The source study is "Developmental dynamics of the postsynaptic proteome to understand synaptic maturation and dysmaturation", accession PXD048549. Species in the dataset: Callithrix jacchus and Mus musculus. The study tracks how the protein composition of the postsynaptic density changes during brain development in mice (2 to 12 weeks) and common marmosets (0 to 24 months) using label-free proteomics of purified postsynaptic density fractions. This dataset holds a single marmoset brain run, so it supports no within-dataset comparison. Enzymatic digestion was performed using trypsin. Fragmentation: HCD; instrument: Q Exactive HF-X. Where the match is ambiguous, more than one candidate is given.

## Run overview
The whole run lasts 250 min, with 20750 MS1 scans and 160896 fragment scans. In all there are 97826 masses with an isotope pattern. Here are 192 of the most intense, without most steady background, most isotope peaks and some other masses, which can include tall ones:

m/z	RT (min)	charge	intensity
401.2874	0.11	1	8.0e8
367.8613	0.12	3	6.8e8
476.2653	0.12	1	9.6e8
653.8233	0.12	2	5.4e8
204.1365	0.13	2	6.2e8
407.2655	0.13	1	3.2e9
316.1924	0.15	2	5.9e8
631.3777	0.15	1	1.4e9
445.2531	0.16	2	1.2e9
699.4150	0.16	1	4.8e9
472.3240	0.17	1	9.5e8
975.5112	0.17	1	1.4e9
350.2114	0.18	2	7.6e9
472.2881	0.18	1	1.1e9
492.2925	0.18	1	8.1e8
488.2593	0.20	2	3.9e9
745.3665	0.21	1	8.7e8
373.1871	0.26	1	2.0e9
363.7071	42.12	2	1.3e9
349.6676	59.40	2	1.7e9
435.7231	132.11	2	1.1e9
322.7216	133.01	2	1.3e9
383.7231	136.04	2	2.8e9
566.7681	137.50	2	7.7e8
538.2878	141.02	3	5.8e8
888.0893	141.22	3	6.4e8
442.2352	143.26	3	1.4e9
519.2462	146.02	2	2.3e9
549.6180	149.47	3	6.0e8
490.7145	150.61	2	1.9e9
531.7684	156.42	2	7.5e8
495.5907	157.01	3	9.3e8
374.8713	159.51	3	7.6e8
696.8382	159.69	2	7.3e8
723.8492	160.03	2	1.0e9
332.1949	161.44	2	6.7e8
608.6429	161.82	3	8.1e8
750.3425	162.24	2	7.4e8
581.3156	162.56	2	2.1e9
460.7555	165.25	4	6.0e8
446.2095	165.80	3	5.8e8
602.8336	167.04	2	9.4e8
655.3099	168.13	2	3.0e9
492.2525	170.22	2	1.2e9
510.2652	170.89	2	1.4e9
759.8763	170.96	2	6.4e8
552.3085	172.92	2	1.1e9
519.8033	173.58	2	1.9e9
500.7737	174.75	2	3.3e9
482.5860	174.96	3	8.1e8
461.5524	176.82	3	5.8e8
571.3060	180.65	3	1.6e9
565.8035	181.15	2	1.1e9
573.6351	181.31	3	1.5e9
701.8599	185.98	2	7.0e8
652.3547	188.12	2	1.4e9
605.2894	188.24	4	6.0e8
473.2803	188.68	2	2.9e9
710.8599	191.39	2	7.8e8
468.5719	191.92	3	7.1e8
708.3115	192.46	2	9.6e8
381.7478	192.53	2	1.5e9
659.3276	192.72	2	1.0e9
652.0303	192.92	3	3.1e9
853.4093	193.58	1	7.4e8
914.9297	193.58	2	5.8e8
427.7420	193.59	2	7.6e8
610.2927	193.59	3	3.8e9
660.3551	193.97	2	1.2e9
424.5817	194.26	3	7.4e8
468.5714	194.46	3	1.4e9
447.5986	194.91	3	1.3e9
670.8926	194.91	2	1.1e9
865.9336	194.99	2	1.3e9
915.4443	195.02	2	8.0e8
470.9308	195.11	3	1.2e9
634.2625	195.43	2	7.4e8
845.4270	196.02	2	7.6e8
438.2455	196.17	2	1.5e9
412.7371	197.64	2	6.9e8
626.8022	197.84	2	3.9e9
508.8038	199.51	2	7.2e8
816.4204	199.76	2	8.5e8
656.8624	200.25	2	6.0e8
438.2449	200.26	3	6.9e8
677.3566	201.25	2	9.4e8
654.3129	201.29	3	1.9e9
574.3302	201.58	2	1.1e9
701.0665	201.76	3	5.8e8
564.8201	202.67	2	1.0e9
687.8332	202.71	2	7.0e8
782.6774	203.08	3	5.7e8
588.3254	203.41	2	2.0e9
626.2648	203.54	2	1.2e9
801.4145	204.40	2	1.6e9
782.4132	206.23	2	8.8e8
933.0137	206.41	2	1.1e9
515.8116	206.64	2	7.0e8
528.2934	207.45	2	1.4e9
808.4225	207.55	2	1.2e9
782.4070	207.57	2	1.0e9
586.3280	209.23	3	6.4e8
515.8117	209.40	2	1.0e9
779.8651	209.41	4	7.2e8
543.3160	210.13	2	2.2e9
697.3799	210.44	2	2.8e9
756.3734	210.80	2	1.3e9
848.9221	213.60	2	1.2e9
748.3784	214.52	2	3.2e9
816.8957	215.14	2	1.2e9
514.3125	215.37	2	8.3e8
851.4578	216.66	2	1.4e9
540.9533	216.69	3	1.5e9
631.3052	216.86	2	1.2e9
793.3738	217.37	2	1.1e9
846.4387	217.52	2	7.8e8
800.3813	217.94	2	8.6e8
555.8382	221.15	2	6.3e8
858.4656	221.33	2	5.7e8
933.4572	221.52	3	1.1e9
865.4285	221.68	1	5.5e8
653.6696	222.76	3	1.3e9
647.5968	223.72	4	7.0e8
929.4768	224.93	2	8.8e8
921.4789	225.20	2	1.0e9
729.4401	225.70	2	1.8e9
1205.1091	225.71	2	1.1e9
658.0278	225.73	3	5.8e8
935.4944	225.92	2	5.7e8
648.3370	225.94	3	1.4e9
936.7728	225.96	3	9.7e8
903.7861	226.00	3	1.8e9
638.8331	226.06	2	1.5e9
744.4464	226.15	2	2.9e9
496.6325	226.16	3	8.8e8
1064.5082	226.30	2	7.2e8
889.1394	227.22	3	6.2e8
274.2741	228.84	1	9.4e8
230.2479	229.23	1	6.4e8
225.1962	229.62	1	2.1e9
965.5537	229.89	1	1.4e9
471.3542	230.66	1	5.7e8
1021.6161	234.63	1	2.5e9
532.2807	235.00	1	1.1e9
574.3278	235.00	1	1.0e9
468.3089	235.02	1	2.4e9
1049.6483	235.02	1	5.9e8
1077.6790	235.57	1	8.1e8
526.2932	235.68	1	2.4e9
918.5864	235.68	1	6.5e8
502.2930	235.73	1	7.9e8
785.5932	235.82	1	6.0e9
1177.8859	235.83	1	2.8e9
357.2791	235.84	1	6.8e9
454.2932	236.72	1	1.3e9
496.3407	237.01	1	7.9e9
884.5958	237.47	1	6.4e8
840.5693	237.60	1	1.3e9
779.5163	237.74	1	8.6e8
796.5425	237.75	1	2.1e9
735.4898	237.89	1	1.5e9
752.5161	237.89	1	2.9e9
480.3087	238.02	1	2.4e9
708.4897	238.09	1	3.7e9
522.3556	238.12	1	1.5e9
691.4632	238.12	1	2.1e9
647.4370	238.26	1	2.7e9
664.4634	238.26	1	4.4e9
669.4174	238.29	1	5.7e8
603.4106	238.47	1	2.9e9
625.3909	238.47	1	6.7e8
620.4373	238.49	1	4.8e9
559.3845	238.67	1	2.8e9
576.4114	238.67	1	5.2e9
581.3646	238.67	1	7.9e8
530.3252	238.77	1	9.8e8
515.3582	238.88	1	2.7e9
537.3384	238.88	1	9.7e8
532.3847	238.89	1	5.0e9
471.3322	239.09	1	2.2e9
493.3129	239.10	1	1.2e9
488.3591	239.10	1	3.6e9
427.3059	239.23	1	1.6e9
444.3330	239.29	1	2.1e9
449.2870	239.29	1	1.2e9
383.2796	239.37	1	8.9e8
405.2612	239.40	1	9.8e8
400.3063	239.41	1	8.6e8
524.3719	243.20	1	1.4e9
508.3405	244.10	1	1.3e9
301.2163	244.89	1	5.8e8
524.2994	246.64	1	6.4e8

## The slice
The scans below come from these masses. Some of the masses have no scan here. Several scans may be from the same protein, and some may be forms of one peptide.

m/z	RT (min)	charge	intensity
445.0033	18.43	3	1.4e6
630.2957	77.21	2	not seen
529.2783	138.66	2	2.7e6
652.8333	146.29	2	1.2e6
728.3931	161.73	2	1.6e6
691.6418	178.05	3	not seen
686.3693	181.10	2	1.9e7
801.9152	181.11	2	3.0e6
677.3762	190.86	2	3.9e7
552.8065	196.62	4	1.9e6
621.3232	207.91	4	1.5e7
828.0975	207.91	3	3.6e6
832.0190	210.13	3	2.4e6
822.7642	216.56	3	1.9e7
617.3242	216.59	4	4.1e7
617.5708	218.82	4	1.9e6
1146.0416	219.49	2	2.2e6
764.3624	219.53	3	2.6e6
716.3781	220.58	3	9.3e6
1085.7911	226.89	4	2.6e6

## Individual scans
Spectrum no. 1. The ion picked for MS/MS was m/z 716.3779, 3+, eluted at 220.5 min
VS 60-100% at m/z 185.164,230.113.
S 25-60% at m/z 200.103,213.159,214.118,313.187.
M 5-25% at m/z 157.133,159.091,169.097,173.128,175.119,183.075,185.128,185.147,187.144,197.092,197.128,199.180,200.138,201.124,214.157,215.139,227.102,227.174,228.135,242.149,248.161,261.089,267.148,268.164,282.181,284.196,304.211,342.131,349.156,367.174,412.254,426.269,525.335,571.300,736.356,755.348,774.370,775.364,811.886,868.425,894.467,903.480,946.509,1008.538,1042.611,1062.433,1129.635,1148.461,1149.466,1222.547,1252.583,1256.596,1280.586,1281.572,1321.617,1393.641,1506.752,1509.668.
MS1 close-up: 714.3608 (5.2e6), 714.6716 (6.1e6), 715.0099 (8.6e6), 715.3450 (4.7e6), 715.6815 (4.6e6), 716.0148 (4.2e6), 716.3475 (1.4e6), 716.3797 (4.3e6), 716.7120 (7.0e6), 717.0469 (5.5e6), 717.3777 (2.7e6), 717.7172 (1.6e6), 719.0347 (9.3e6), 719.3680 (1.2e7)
Top hit: VLAQLLGMVC(+58.01)DVRPQVHPN, probability 99%
Fragment assignments: {"230.113": "y_2", "367.174": "y_3", "946.509": "y_8", "1222.547": "y_10", "1321.617": "y_11", "1509.668": "y_13", "755.348": "y_13(2+)", "811.886": "y_14(2+)", "868.425": "y_15(2+)", "213.159": "b_2", "284.196": "b_3", "412.254": "b_4", "525.335": "b_5", "349.156": "y_3-18", "185.164": "a_2", "313.187": "internal LAQ", "426.269": "internal LAQL"}

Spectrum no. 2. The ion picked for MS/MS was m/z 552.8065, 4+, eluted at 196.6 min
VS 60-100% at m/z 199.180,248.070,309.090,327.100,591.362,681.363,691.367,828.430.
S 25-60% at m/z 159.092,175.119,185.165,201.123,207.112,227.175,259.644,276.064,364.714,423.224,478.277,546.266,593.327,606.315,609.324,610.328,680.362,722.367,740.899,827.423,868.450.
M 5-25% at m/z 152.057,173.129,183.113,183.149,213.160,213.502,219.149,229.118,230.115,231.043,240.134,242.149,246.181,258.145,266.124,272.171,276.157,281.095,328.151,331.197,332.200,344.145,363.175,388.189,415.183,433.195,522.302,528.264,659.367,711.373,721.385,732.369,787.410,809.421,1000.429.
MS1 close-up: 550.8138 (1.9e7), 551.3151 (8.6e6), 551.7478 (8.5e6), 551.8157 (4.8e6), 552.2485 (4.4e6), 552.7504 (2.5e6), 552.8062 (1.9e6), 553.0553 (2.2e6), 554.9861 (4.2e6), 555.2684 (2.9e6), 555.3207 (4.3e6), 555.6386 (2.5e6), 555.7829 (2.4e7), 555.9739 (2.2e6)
Top hit: HQVLLHVGLPPREPVLSC(+58.01)R, probability 90%
Fragment assignments: {"175.119": "y_1", "732.369": "y_6", "606.315": "y_10(2+)", "691.367": "y_12(2+)", "740.899": "y_13(2+)", "809.421": "y_14(2+)", "266.124": "b_2", "478.277": "b_4", "591.362": "b_5", "364.714": "b_6(2+)"}
Probably mixed in: HAHSILQFQFAEVK/3 at m/z 552.29, with y_2 246.181, b_4 433.195, y_5 593.327, b_6 659.367, y_6 721.385, y_7 868.450

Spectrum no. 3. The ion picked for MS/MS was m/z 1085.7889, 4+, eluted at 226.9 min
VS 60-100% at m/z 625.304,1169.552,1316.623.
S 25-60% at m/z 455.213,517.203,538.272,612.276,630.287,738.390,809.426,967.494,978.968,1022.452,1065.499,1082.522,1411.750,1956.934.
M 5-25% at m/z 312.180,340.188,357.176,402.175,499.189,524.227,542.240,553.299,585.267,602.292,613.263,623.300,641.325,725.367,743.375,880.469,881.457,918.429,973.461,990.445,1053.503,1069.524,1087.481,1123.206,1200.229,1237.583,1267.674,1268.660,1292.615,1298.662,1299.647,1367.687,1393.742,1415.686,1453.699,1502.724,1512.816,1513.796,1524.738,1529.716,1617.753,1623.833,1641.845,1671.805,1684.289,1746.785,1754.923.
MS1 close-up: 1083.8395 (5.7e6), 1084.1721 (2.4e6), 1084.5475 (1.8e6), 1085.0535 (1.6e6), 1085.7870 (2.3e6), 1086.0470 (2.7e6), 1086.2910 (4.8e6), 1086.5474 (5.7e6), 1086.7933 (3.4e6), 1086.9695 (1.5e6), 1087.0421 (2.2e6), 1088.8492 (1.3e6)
Top hit: SWQDLIETPLTSSGLHYLQTLPLEDSVFSDSAAISPEHR, probability 99%
Fragment assignments: {"312.180": "y_2", "538.272": "y_4", "625.304": "y_5", "738.390": "y_6", "809.426": "y_7", "880.469": "y_8", "967.494": "y_9", "1082.522": "y_10", "1169.552": "y_11", "1316.623": "y_12", "1415.686": "y_13", "1502.724": "y_14", "1617.753": "y_15", "1746.785": "y_16", "1956.934": "y_18", "978.968": "y_18(2+)", "402.175": "b_3", "517.203": "b_4", "630.287": "b_5", "743.375": "b_6", "973.461": "b_8", "1065.499": "y_10-17", "499.189": "b_4-18", "612.276": "b_5-18", "613.263": "b_5-17", "725.367": "b_6-18", "602.292": "a_5", "340.188": "internal PLE", "357.176": "internal QDL", "455.213": "internal PLED"}

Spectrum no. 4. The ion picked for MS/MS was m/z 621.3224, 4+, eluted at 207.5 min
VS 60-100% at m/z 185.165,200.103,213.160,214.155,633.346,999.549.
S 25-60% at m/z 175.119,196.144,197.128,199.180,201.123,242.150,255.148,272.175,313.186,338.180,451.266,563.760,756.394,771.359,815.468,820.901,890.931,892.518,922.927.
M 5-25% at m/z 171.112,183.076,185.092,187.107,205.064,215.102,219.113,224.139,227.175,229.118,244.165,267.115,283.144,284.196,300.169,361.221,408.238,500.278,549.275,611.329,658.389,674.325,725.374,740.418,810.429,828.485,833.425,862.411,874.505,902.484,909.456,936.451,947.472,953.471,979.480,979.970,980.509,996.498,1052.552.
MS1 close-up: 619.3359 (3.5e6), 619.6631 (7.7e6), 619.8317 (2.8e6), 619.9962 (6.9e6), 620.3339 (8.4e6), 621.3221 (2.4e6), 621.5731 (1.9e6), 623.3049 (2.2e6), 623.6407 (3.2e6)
Relative to scan 1, the neutral mass is about 335.15 Da heavier. Recurring here: scan 1's b_2 and b_3. Moved by the same mass, divided by the ion's charge: that scan's y_13(2+) to 922.927 (y_15(2+) here), y_14(2+) to 979.480 (y_16(2+) here).
Top hit: VLAQLLGM(+15.99)VC(+58.01)DVRPQVHPNYR, probability 99%
Fragment assignments: {"175.119": "y_1", "338.180": "y_2", "549.275": "y_4", "633.346": "y_10(2+)", "771.359": "y_12(2+)", "820.901": "y_13(2+)", "922.927": "y_15(2+)", "979.480": "y_16(2+)", "213.160": "b_2", "284.196": "b_3", "890.931": "y_15-64(2+)", "947.472": "y_16-64(2+)", "185.165": "a_2", "313.186": "internal LAQ"}

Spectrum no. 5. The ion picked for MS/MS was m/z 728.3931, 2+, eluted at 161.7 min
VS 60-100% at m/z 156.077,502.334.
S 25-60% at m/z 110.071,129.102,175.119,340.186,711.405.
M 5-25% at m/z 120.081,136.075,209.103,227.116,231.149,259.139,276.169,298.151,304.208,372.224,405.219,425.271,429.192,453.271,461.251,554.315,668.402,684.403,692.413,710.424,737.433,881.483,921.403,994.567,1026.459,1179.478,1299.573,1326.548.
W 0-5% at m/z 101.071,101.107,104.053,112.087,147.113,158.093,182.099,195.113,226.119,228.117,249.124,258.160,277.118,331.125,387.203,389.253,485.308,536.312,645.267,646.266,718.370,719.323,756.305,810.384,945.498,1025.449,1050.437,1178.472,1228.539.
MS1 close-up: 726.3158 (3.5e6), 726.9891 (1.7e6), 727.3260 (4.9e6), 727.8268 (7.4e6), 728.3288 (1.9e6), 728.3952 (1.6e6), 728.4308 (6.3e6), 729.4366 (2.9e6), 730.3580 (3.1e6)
Top hit: SSSSLLGSPGHISVK, probability 70%
Fragment assignments: {"147.113": "y_1", "737.433": "y_7", "881.483": "y_9", "994.567": "y_10", "129.102": "y_1-18", "331.125": "b_4-18", "101.107": "imm. K", "110.071": "imm. H"}

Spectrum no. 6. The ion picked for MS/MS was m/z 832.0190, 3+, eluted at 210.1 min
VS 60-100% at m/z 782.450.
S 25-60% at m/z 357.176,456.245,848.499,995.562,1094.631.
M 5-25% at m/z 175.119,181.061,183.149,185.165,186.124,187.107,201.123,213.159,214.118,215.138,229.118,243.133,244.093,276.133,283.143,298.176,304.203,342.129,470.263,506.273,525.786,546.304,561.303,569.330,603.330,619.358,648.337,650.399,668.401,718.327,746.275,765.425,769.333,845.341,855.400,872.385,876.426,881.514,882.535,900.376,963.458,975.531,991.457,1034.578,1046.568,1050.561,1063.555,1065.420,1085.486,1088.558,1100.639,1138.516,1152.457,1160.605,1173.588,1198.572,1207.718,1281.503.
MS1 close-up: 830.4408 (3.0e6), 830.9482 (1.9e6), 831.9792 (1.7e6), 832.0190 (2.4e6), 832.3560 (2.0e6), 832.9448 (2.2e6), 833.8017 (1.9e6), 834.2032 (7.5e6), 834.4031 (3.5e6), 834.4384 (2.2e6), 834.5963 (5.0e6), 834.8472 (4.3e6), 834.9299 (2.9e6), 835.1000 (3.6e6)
Top hit: DVPEDVAQEMVESGYVC(+58.01)EGDHK, probability 60%
Fragment assignments: {"746.275": "y_6", "845.341": "y_7", "1065.420": "y_9", "1152.457": "y_10", "1281.503": "y_11", "187.107": "a_2"}

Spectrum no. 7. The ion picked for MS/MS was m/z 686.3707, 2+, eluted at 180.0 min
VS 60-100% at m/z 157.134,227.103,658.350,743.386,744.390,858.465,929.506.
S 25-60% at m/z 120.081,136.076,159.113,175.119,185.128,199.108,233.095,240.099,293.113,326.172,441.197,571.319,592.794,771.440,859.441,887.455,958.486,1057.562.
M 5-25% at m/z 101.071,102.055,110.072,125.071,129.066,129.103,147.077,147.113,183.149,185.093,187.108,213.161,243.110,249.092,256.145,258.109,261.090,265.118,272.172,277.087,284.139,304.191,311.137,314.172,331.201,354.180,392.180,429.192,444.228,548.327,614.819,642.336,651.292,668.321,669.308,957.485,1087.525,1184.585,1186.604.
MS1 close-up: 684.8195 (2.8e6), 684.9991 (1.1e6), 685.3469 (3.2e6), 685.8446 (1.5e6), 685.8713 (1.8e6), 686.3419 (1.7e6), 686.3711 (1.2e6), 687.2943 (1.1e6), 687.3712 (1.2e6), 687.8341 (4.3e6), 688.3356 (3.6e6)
Top hit: ALEQASLSPLGER isolated at M+1, probability 99%
Fragment assignments: {"175.119": "y_1", "571.319": "y_5", "658.350": "y_6", "771.440": "y_7", "858.465": "y_8", "929.506": "y_9", "1057.562": "y_10", "1186.604": "y_11", "185.128": "b_2", "314.172": "b_3", "157.134": "a_2", "101.071": "imm. Q", "102.055": "imm. E"}

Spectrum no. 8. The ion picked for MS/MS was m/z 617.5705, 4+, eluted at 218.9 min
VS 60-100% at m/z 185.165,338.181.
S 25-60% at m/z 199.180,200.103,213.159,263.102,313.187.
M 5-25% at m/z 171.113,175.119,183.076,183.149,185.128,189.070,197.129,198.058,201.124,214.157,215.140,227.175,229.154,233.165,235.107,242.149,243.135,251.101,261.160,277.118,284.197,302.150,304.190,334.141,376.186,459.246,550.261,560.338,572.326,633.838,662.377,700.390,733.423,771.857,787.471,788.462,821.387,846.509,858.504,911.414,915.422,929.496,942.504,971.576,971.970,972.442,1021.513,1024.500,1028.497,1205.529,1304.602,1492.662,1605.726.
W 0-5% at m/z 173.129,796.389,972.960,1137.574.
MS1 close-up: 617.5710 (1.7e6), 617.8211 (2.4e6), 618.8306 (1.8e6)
Relative to scan 4, this peptide measures about 15.01 Da lighter. Recurring here: scan 4's b_2, b_3, y_1 and y_2. Shifted by that mass, divided by the ion's charge: scan 4's y_15(2+) to 915.422, y_16(2+) to 971.970.
Top hit: VLAQLLGMVC(+58.01)DVRPQVHPN(+0.98)YR, probability 99%
Fragment assignments: {"175.119": "y_1", "338.181": "y_2", "550.261": "y_4", "633.838": "y_10(2+)", "771.857": "y_12(2+)", "821.387": "y_13(2+)", "915.422": "y_15(2+)", "971.970": "y_16(2+)", "1028.497": "y_17(2+)", "213.159": "b_2", "284.197": "b_3", "185.165": "a_2", "302.150": "internal LGM", "313.187": "internal LAQ"}

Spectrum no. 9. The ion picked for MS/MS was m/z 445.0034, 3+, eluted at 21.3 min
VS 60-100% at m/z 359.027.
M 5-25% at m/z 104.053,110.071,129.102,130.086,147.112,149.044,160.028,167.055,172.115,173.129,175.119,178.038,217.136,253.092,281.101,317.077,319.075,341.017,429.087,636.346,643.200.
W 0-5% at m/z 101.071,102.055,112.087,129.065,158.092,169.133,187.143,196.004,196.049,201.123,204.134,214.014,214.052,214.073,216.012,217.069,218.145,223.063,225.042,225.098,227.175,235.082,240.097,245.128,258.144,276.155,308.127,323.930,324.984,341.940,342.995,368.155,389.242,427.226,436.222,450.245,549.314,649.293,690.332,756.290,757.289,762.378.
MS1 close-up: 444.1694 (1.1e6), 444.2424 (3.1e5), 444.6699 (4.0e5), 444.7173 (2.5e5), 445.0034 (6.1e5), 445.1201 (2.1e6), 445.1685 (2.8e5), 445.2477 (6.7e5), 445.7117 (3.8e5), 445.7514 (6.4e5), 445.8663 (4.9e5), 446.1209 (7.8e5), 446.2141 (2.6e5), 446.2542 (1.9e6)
Top hit: unidentified

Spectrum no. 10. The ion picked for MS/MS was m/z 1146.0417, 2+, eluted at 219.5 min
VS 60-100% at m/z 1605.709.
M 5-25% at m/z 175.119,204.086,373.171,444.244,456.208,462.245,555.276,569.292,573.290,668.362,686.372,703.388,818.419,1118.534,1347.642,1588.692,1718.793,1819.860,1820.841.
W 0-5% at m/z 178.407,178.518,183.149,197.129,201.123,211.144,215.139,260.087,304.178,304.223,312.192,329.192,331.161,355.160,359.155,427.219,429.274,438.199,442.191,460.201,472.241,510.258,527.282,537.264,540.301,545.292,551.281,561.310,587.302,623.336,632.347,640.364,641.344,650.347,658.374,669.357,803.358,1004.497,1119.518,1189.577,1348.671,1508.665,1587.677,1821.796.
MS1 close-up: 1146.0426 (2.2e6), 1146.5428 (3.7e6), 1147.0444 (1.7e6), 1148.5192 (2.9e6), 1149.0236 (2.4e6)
Top hit: LGSDVTLPC(+58.01)GTANWDAAVTWR, probability 99%
Fragment assignments: {"175.119": "y_1", "462.245": "y_3", "561.310": "y_4", "632.347": "y_5", "703.388": "y_6", "818.419": "y_7", "1004.497": "y_8", "1118.534": "y_9", "1189.577": "y_10", "1347.642": "y_12", "1508.665": "y_13", "1605.709": "y_14", "803.358": "y_14(2+)", "1718.793": "y_15", "1819.860": "y_16", "373.171": "b_4", "472.241": "b_5", "573.290": "b_6", "686.372": "b_7", "1588.692": "b_15", "355.160": "b_4-18", "555.276": "b_6-18", "668.362": "b_7-18", "444.244": "a_5", "545.292": "a_6", "658.374": "a_7", "183.149": "internal LP-28", "197.129": "internal TL-18", "201.123": "internal VT", "211.144": "internal LP", "215.139": "internal TL", "260.087": "internal GSD", "312.192": "internal TLP", "359.155": "internal GSDV"}

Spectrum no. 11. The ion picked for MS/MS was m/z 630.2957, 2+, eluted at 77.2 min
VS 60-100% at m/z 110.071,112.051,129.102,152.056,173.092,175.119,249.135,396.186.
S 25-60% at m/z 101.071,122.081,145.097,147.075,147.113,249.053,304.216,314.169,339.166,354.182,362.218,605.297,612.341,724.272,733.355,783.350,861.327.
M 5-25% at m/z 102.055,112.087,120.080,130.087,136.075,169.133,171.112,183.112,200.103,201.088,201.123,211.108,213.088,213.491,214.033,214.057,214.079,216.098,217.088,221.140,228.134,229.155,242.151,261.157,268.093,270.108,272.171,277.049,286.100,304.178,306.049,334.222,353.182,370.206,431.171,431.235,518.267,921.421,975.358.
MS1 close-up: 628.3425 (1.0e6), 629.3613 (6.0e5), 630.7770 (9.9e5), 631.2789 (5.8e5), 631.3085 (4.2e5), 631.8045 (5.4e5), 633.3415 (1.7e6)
Top hit: (-17.03)-QVQGMQSSQQR, probability 99%
Fragment assignments: {"175.119": "y_1", "431.235": "y_3", "518.267": "y_4", "605.297": "y_5", "733.355": "y_6", "921.421": "y_8", "211.108": "b_2", "339.166": "b_3", "396.186": "b_4", "183.112": "a_2", "101.071": "imm. Q", "112.087": "imm. R-17"}

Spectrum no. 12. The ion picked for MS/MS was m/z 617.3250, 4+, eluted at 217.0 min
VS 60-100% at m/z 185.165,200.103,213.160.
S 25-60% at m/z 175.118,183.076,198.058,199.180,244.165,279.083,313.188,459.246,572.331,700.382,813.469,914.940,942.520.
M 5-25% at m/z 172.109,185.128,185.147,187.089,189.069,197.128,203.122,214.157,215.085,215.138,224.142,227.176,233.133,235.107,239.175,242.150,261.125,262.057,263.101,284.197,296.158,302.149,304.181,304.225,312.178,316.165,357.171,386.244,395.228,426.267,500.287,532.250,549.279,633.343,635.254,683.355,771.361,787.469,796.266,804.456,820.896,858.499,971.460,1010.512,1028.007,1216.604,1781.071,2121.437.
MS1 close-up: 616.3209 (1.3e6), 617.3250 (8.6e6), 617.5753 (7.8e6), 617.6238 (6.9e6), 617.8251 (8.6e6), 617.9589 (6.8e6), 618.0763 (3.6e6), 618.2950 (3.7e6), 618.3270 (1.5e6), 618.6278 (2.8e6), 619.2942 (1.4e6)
Compared with scan 8, the neutral mass is about 0.98 Da lighter. Recurring here: scan 8's b_2, b_3 and y_1. Moved by the same mass, divided by the ion's charge: scan 8's y_4 to 549.279, y_10(2+) to 633.343, y_12(2+) to 771.361, y_13(2+) to 820.896, y_15(2+) to 914.940.
Top hit: VLAQLLGMVC(+58.01)DVRPQVHPNYR, probability 99%
Fragment assignments: {"175.118": "y_1", "549.279": "y_4", "1010.512": "y_8", "633.343": "y_10(2+)", "771.361": "y_12(2+)", "820.896": "y_13(2+)", "914.940": "y_15(2+)", "971.460": "y_16(2+)", "1028.007": "y_17(2+)", "213.160": "b_2", "284.197": "b_3", "532.250": "y_4-17", "395.228": "b_4-17", "185.165": "a_2", "313.188": "internal LAQ", "426.267": "internal LAQL"}
Probably mixed in: M(+15.99)MLDQC(+58.01)LELQLFHR/3 at m/z 617.62, with b_2 279.083, y_2 312.178, y_3 459.246, y_4 572.331, b_5 635.254, y_5 700.382, b_6 796.266, y_6 813.469, y_9 1216.604

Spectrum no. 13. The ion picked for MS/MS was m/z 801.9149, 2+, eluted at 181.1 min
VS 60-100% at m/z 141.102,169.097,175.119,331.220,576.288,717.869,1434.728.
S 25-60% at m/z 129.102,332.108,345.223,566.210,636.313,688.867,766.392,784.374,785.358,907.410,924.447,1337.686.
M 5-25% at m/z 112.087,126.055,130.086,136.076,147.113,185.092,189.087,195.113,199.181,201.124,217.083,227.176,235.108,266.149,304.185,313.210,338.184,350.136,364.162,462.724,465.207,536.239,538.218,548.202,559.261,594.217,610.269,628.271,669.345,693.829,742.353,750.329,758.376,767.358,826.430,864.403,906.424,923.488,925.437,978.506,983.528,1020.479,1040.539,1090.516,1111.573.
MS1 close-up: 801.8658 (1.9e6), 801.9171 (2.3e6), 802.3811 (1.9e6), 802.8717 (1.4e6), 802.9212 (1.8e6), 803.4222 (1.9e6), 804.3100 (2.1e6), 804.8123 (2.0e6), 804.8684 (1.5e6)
Top hit: APPPEAGPQGLQDLGR, probability 99%
Fragment assignments: {"175.119": "y_1", "345.223": "y_3", "983.528": "y_9", "1040.539": "y_10", "1111.573": "y_11", "1337.686": "y_13", "669.345": "y_13(2+)", "1434.728": "y_14", "717.869": "y_14(2+)", "766.392": "y_15(2+)", "169.097": "b_2", "266.149": "b_3", "141.102": "a_2", "112.087": "imm. R-17"}

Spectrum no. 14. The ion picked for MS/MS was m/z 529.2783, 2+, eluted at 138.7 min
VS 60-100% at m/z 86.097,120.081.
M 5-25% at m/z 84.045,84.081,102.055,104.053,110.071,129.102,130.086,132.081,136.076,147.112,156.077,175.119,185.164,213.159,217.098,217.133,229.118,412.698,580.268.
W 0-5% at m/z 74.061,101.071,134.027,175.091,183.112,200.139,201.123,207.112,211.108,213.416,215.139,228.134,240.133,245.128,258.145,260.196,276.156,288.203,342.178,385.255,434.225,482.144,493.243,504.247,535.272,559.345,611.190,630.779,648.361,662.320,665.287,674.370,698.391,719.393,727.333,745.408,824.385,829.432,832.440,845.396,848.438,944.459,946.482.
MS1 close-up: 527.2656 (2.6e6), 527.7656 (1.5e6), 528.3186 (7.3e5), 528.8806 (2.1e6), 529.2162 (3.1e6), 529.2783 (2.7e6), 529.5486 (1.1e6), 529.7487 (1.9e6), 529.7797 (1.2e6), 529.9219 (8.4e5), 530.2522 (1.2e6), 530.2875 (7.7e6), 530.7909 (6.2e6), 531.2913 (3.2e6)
Top hit: IDMGQQPLR, probability 99%
Fragment assignments: {"175.119": "y_1", "288.203": "y_2", "385.255": "y_3", "698.391": "y_6", "829.432": "y_7", "944.459": "y_8", "229.118": "b_2", "211.108": "b_2-18", "201.123": "a_2", "84.045": "imm. Q-17", "86.097": "imm. L/I", "101.071": "imm. Q", "104.053": "imm. M"}

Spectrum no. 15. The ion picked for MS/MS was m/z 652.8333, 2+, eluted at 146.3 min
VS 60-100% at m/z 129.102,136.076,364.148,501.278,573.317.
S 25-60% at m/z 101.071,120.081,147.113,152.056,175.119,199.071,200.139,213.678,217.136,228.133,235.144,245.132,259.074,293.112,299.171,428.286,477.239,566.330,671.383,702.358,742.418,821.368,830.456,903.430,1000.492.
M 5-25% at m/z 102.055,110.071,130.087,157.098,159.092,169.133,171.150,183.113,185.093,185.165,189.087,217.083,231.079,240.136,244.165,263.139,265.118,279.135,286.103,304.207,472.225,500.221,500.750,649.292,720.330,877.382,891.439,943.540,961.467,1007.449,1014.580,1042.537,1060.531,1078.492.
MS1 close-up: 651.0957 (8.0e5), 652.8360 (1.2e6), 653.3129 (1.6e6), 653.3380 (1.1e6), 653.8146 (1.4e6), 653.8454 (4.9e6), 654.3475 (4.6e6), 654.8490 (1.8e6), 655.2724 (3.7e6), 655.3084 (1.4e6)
Top hit: IMVC(+58.01)EKDPALK, probability 90%
Fragment assignments: {"147.113": "y_1", "428.286": "y_4", "961.467": "y_8", "1060.531": "y_9", "245.132": "b_2", "877.382": "b_7", "129.102": "y_1-18", "130.087": "y_1-17", "472.225": "y_8-18(2+)", "1042.537": "y_9-18", "217.136": "a_2", "102.055": "imm. E"}

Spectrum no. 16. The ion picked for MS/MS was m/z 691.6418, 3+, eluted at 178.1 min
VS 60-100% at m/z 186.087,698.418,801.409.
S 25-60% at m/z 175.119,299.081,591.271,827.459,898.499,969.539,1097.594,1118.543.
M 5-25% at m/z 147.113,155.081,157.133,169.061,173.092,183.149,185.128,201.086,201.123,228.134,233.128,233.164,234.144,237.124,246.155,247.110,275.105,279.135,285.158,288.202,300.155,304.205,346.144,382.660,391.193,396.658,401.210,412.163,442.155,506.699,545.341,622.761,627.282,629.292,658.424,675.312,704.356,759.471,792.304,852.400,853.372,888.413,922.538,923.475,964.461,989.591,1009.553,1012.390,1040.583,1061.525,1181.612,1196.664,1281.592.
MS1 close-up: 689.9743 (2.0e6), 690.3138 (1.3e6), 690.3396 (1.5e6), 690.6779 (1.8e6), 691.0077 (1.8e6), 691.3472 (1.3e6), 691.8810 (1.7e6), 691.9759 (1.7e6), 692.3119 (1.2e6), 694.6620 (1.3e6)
Top hit: C(+58.01)HLQDHYGPYPLAESER, probability 99%
Fragment assignments: {"175.119": "y_1", "391.193": "y_3", "591.271": "y_5", "704.356": "y_6", "801.409": "y_7", "401.210": "y_7(2+)", "1061.525": "y_9", "1118.543": "y_10", "299.081": "b_2", "412.163": "b_3", "792.304": "b_6", "396.658": "b_6(2+)", "1012.390": "b_8", "506.699": "b_8(2+)"}
Probably mixed in: GQVGAAAEPAELIR/2 at m/z 691.37, with b_2 186.087, y_2 288.202, y_6 698.418, y_7 827.459, y_8 898.499, y_9 969.539, y_11 1097.594, y_12 1196.664

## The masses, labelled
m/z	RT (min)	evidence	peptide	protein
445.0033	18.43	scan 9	unknown	-
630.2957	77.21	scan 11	(-17.03)-QVQGMQSSQQR	ATP6V1G2
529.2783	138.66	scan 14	IDMGQQPLR	ESYT2
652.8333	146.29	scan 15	IMVC(+58.01)EKDPALK	CNTFR
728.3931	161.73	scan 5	SSSSLLGSPGHISVK (uncertain)	ESYT2, if the peptide is right
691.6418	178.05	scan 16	C(+58.01)HLQDHYGPYPLAESER	CNKSR2
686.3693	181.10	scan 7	ALEQASLSPLGER isolated at M+1	CNKSR2
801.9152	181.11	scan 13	APPPEAGPQGLQDLGR	ESYT2
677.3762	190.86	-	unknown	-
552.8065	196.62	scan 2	HQVLLHVGLPPREPVLSC(+58.01)R	CNTFR
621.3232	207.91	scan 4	VLAQLLGM(+15.99)VC(+58.01)DVRPQVHPNYR	ATP6V1G2
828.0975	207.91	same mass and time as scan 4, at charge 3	VLAQLLGM(+15.99)VC(+58.01)DVRPQVHPNYR	ATP6V1G2
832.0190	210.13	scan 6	DVPEDVAQEMVESGYVC(+58.01)EGDHK (uncertain)	Wnk1, if the peptide is right
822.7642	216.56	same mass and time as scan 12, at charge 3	VLAQLLGMVC(+58.01)DVRPQVHPNYR	ATP6V1G2
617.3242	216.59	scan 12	VLAQLLGMVC(+58.01)DVRPQVHPNYR	ATP6V1G2
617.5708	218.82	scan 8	VLAQLLGMVC(+58.01)DVRPQVHPN(+0.98)YR	ATP6V1G2
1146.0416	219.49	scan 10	LGSDVTLPC(+58.01)GTANWDAAVTWR	CNTFR
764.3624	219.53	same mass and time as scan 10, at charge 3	LGSDVTLPC(+58.01)GTANWDAAVTWR	CNTFR
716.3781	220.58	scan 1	VLAQLLGMVC(+58.01)DVRPQVHPN	ATP6V1G2
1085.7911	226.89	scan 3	SWQDLIETPLTSSGLHYLQTLPLEDSVFSDSAAISPEHR	CNKSR2

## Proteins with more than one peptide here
- Scans 1, 4, 8, 11 and 12: 3 peptides of V-type proton ATPase subunit G (ATP6V1G2, A0A2R8P0Q9). These scans cover residues 120-130 and 135-155 of its 158 residues.
- Scans 2, 10 and 15: 3 peptides of Ciliary neurotrophic factor receptor subunit alpha (CNTFR, F6YQC8). These scans cover residues 120-140, 181-199 and 233-243 of its 454 residues.
- Scans 3, 7 and 16: 3 peptides of Connector enhancer of kinase suppressor of Ras 2 (CNKSR2, A0A2R8MBD8). These scans cover residues 767-805, 815-831 and 915-927 of its 1034 residues.
- Scans 13 and 14: 2 peptides of Extended synaptotagmin-2 (ESYT2, A0A5F4W2Q7). These scans cover residues 164-172 and 699-714 of its 900 residues. Scan 5 may belong here too.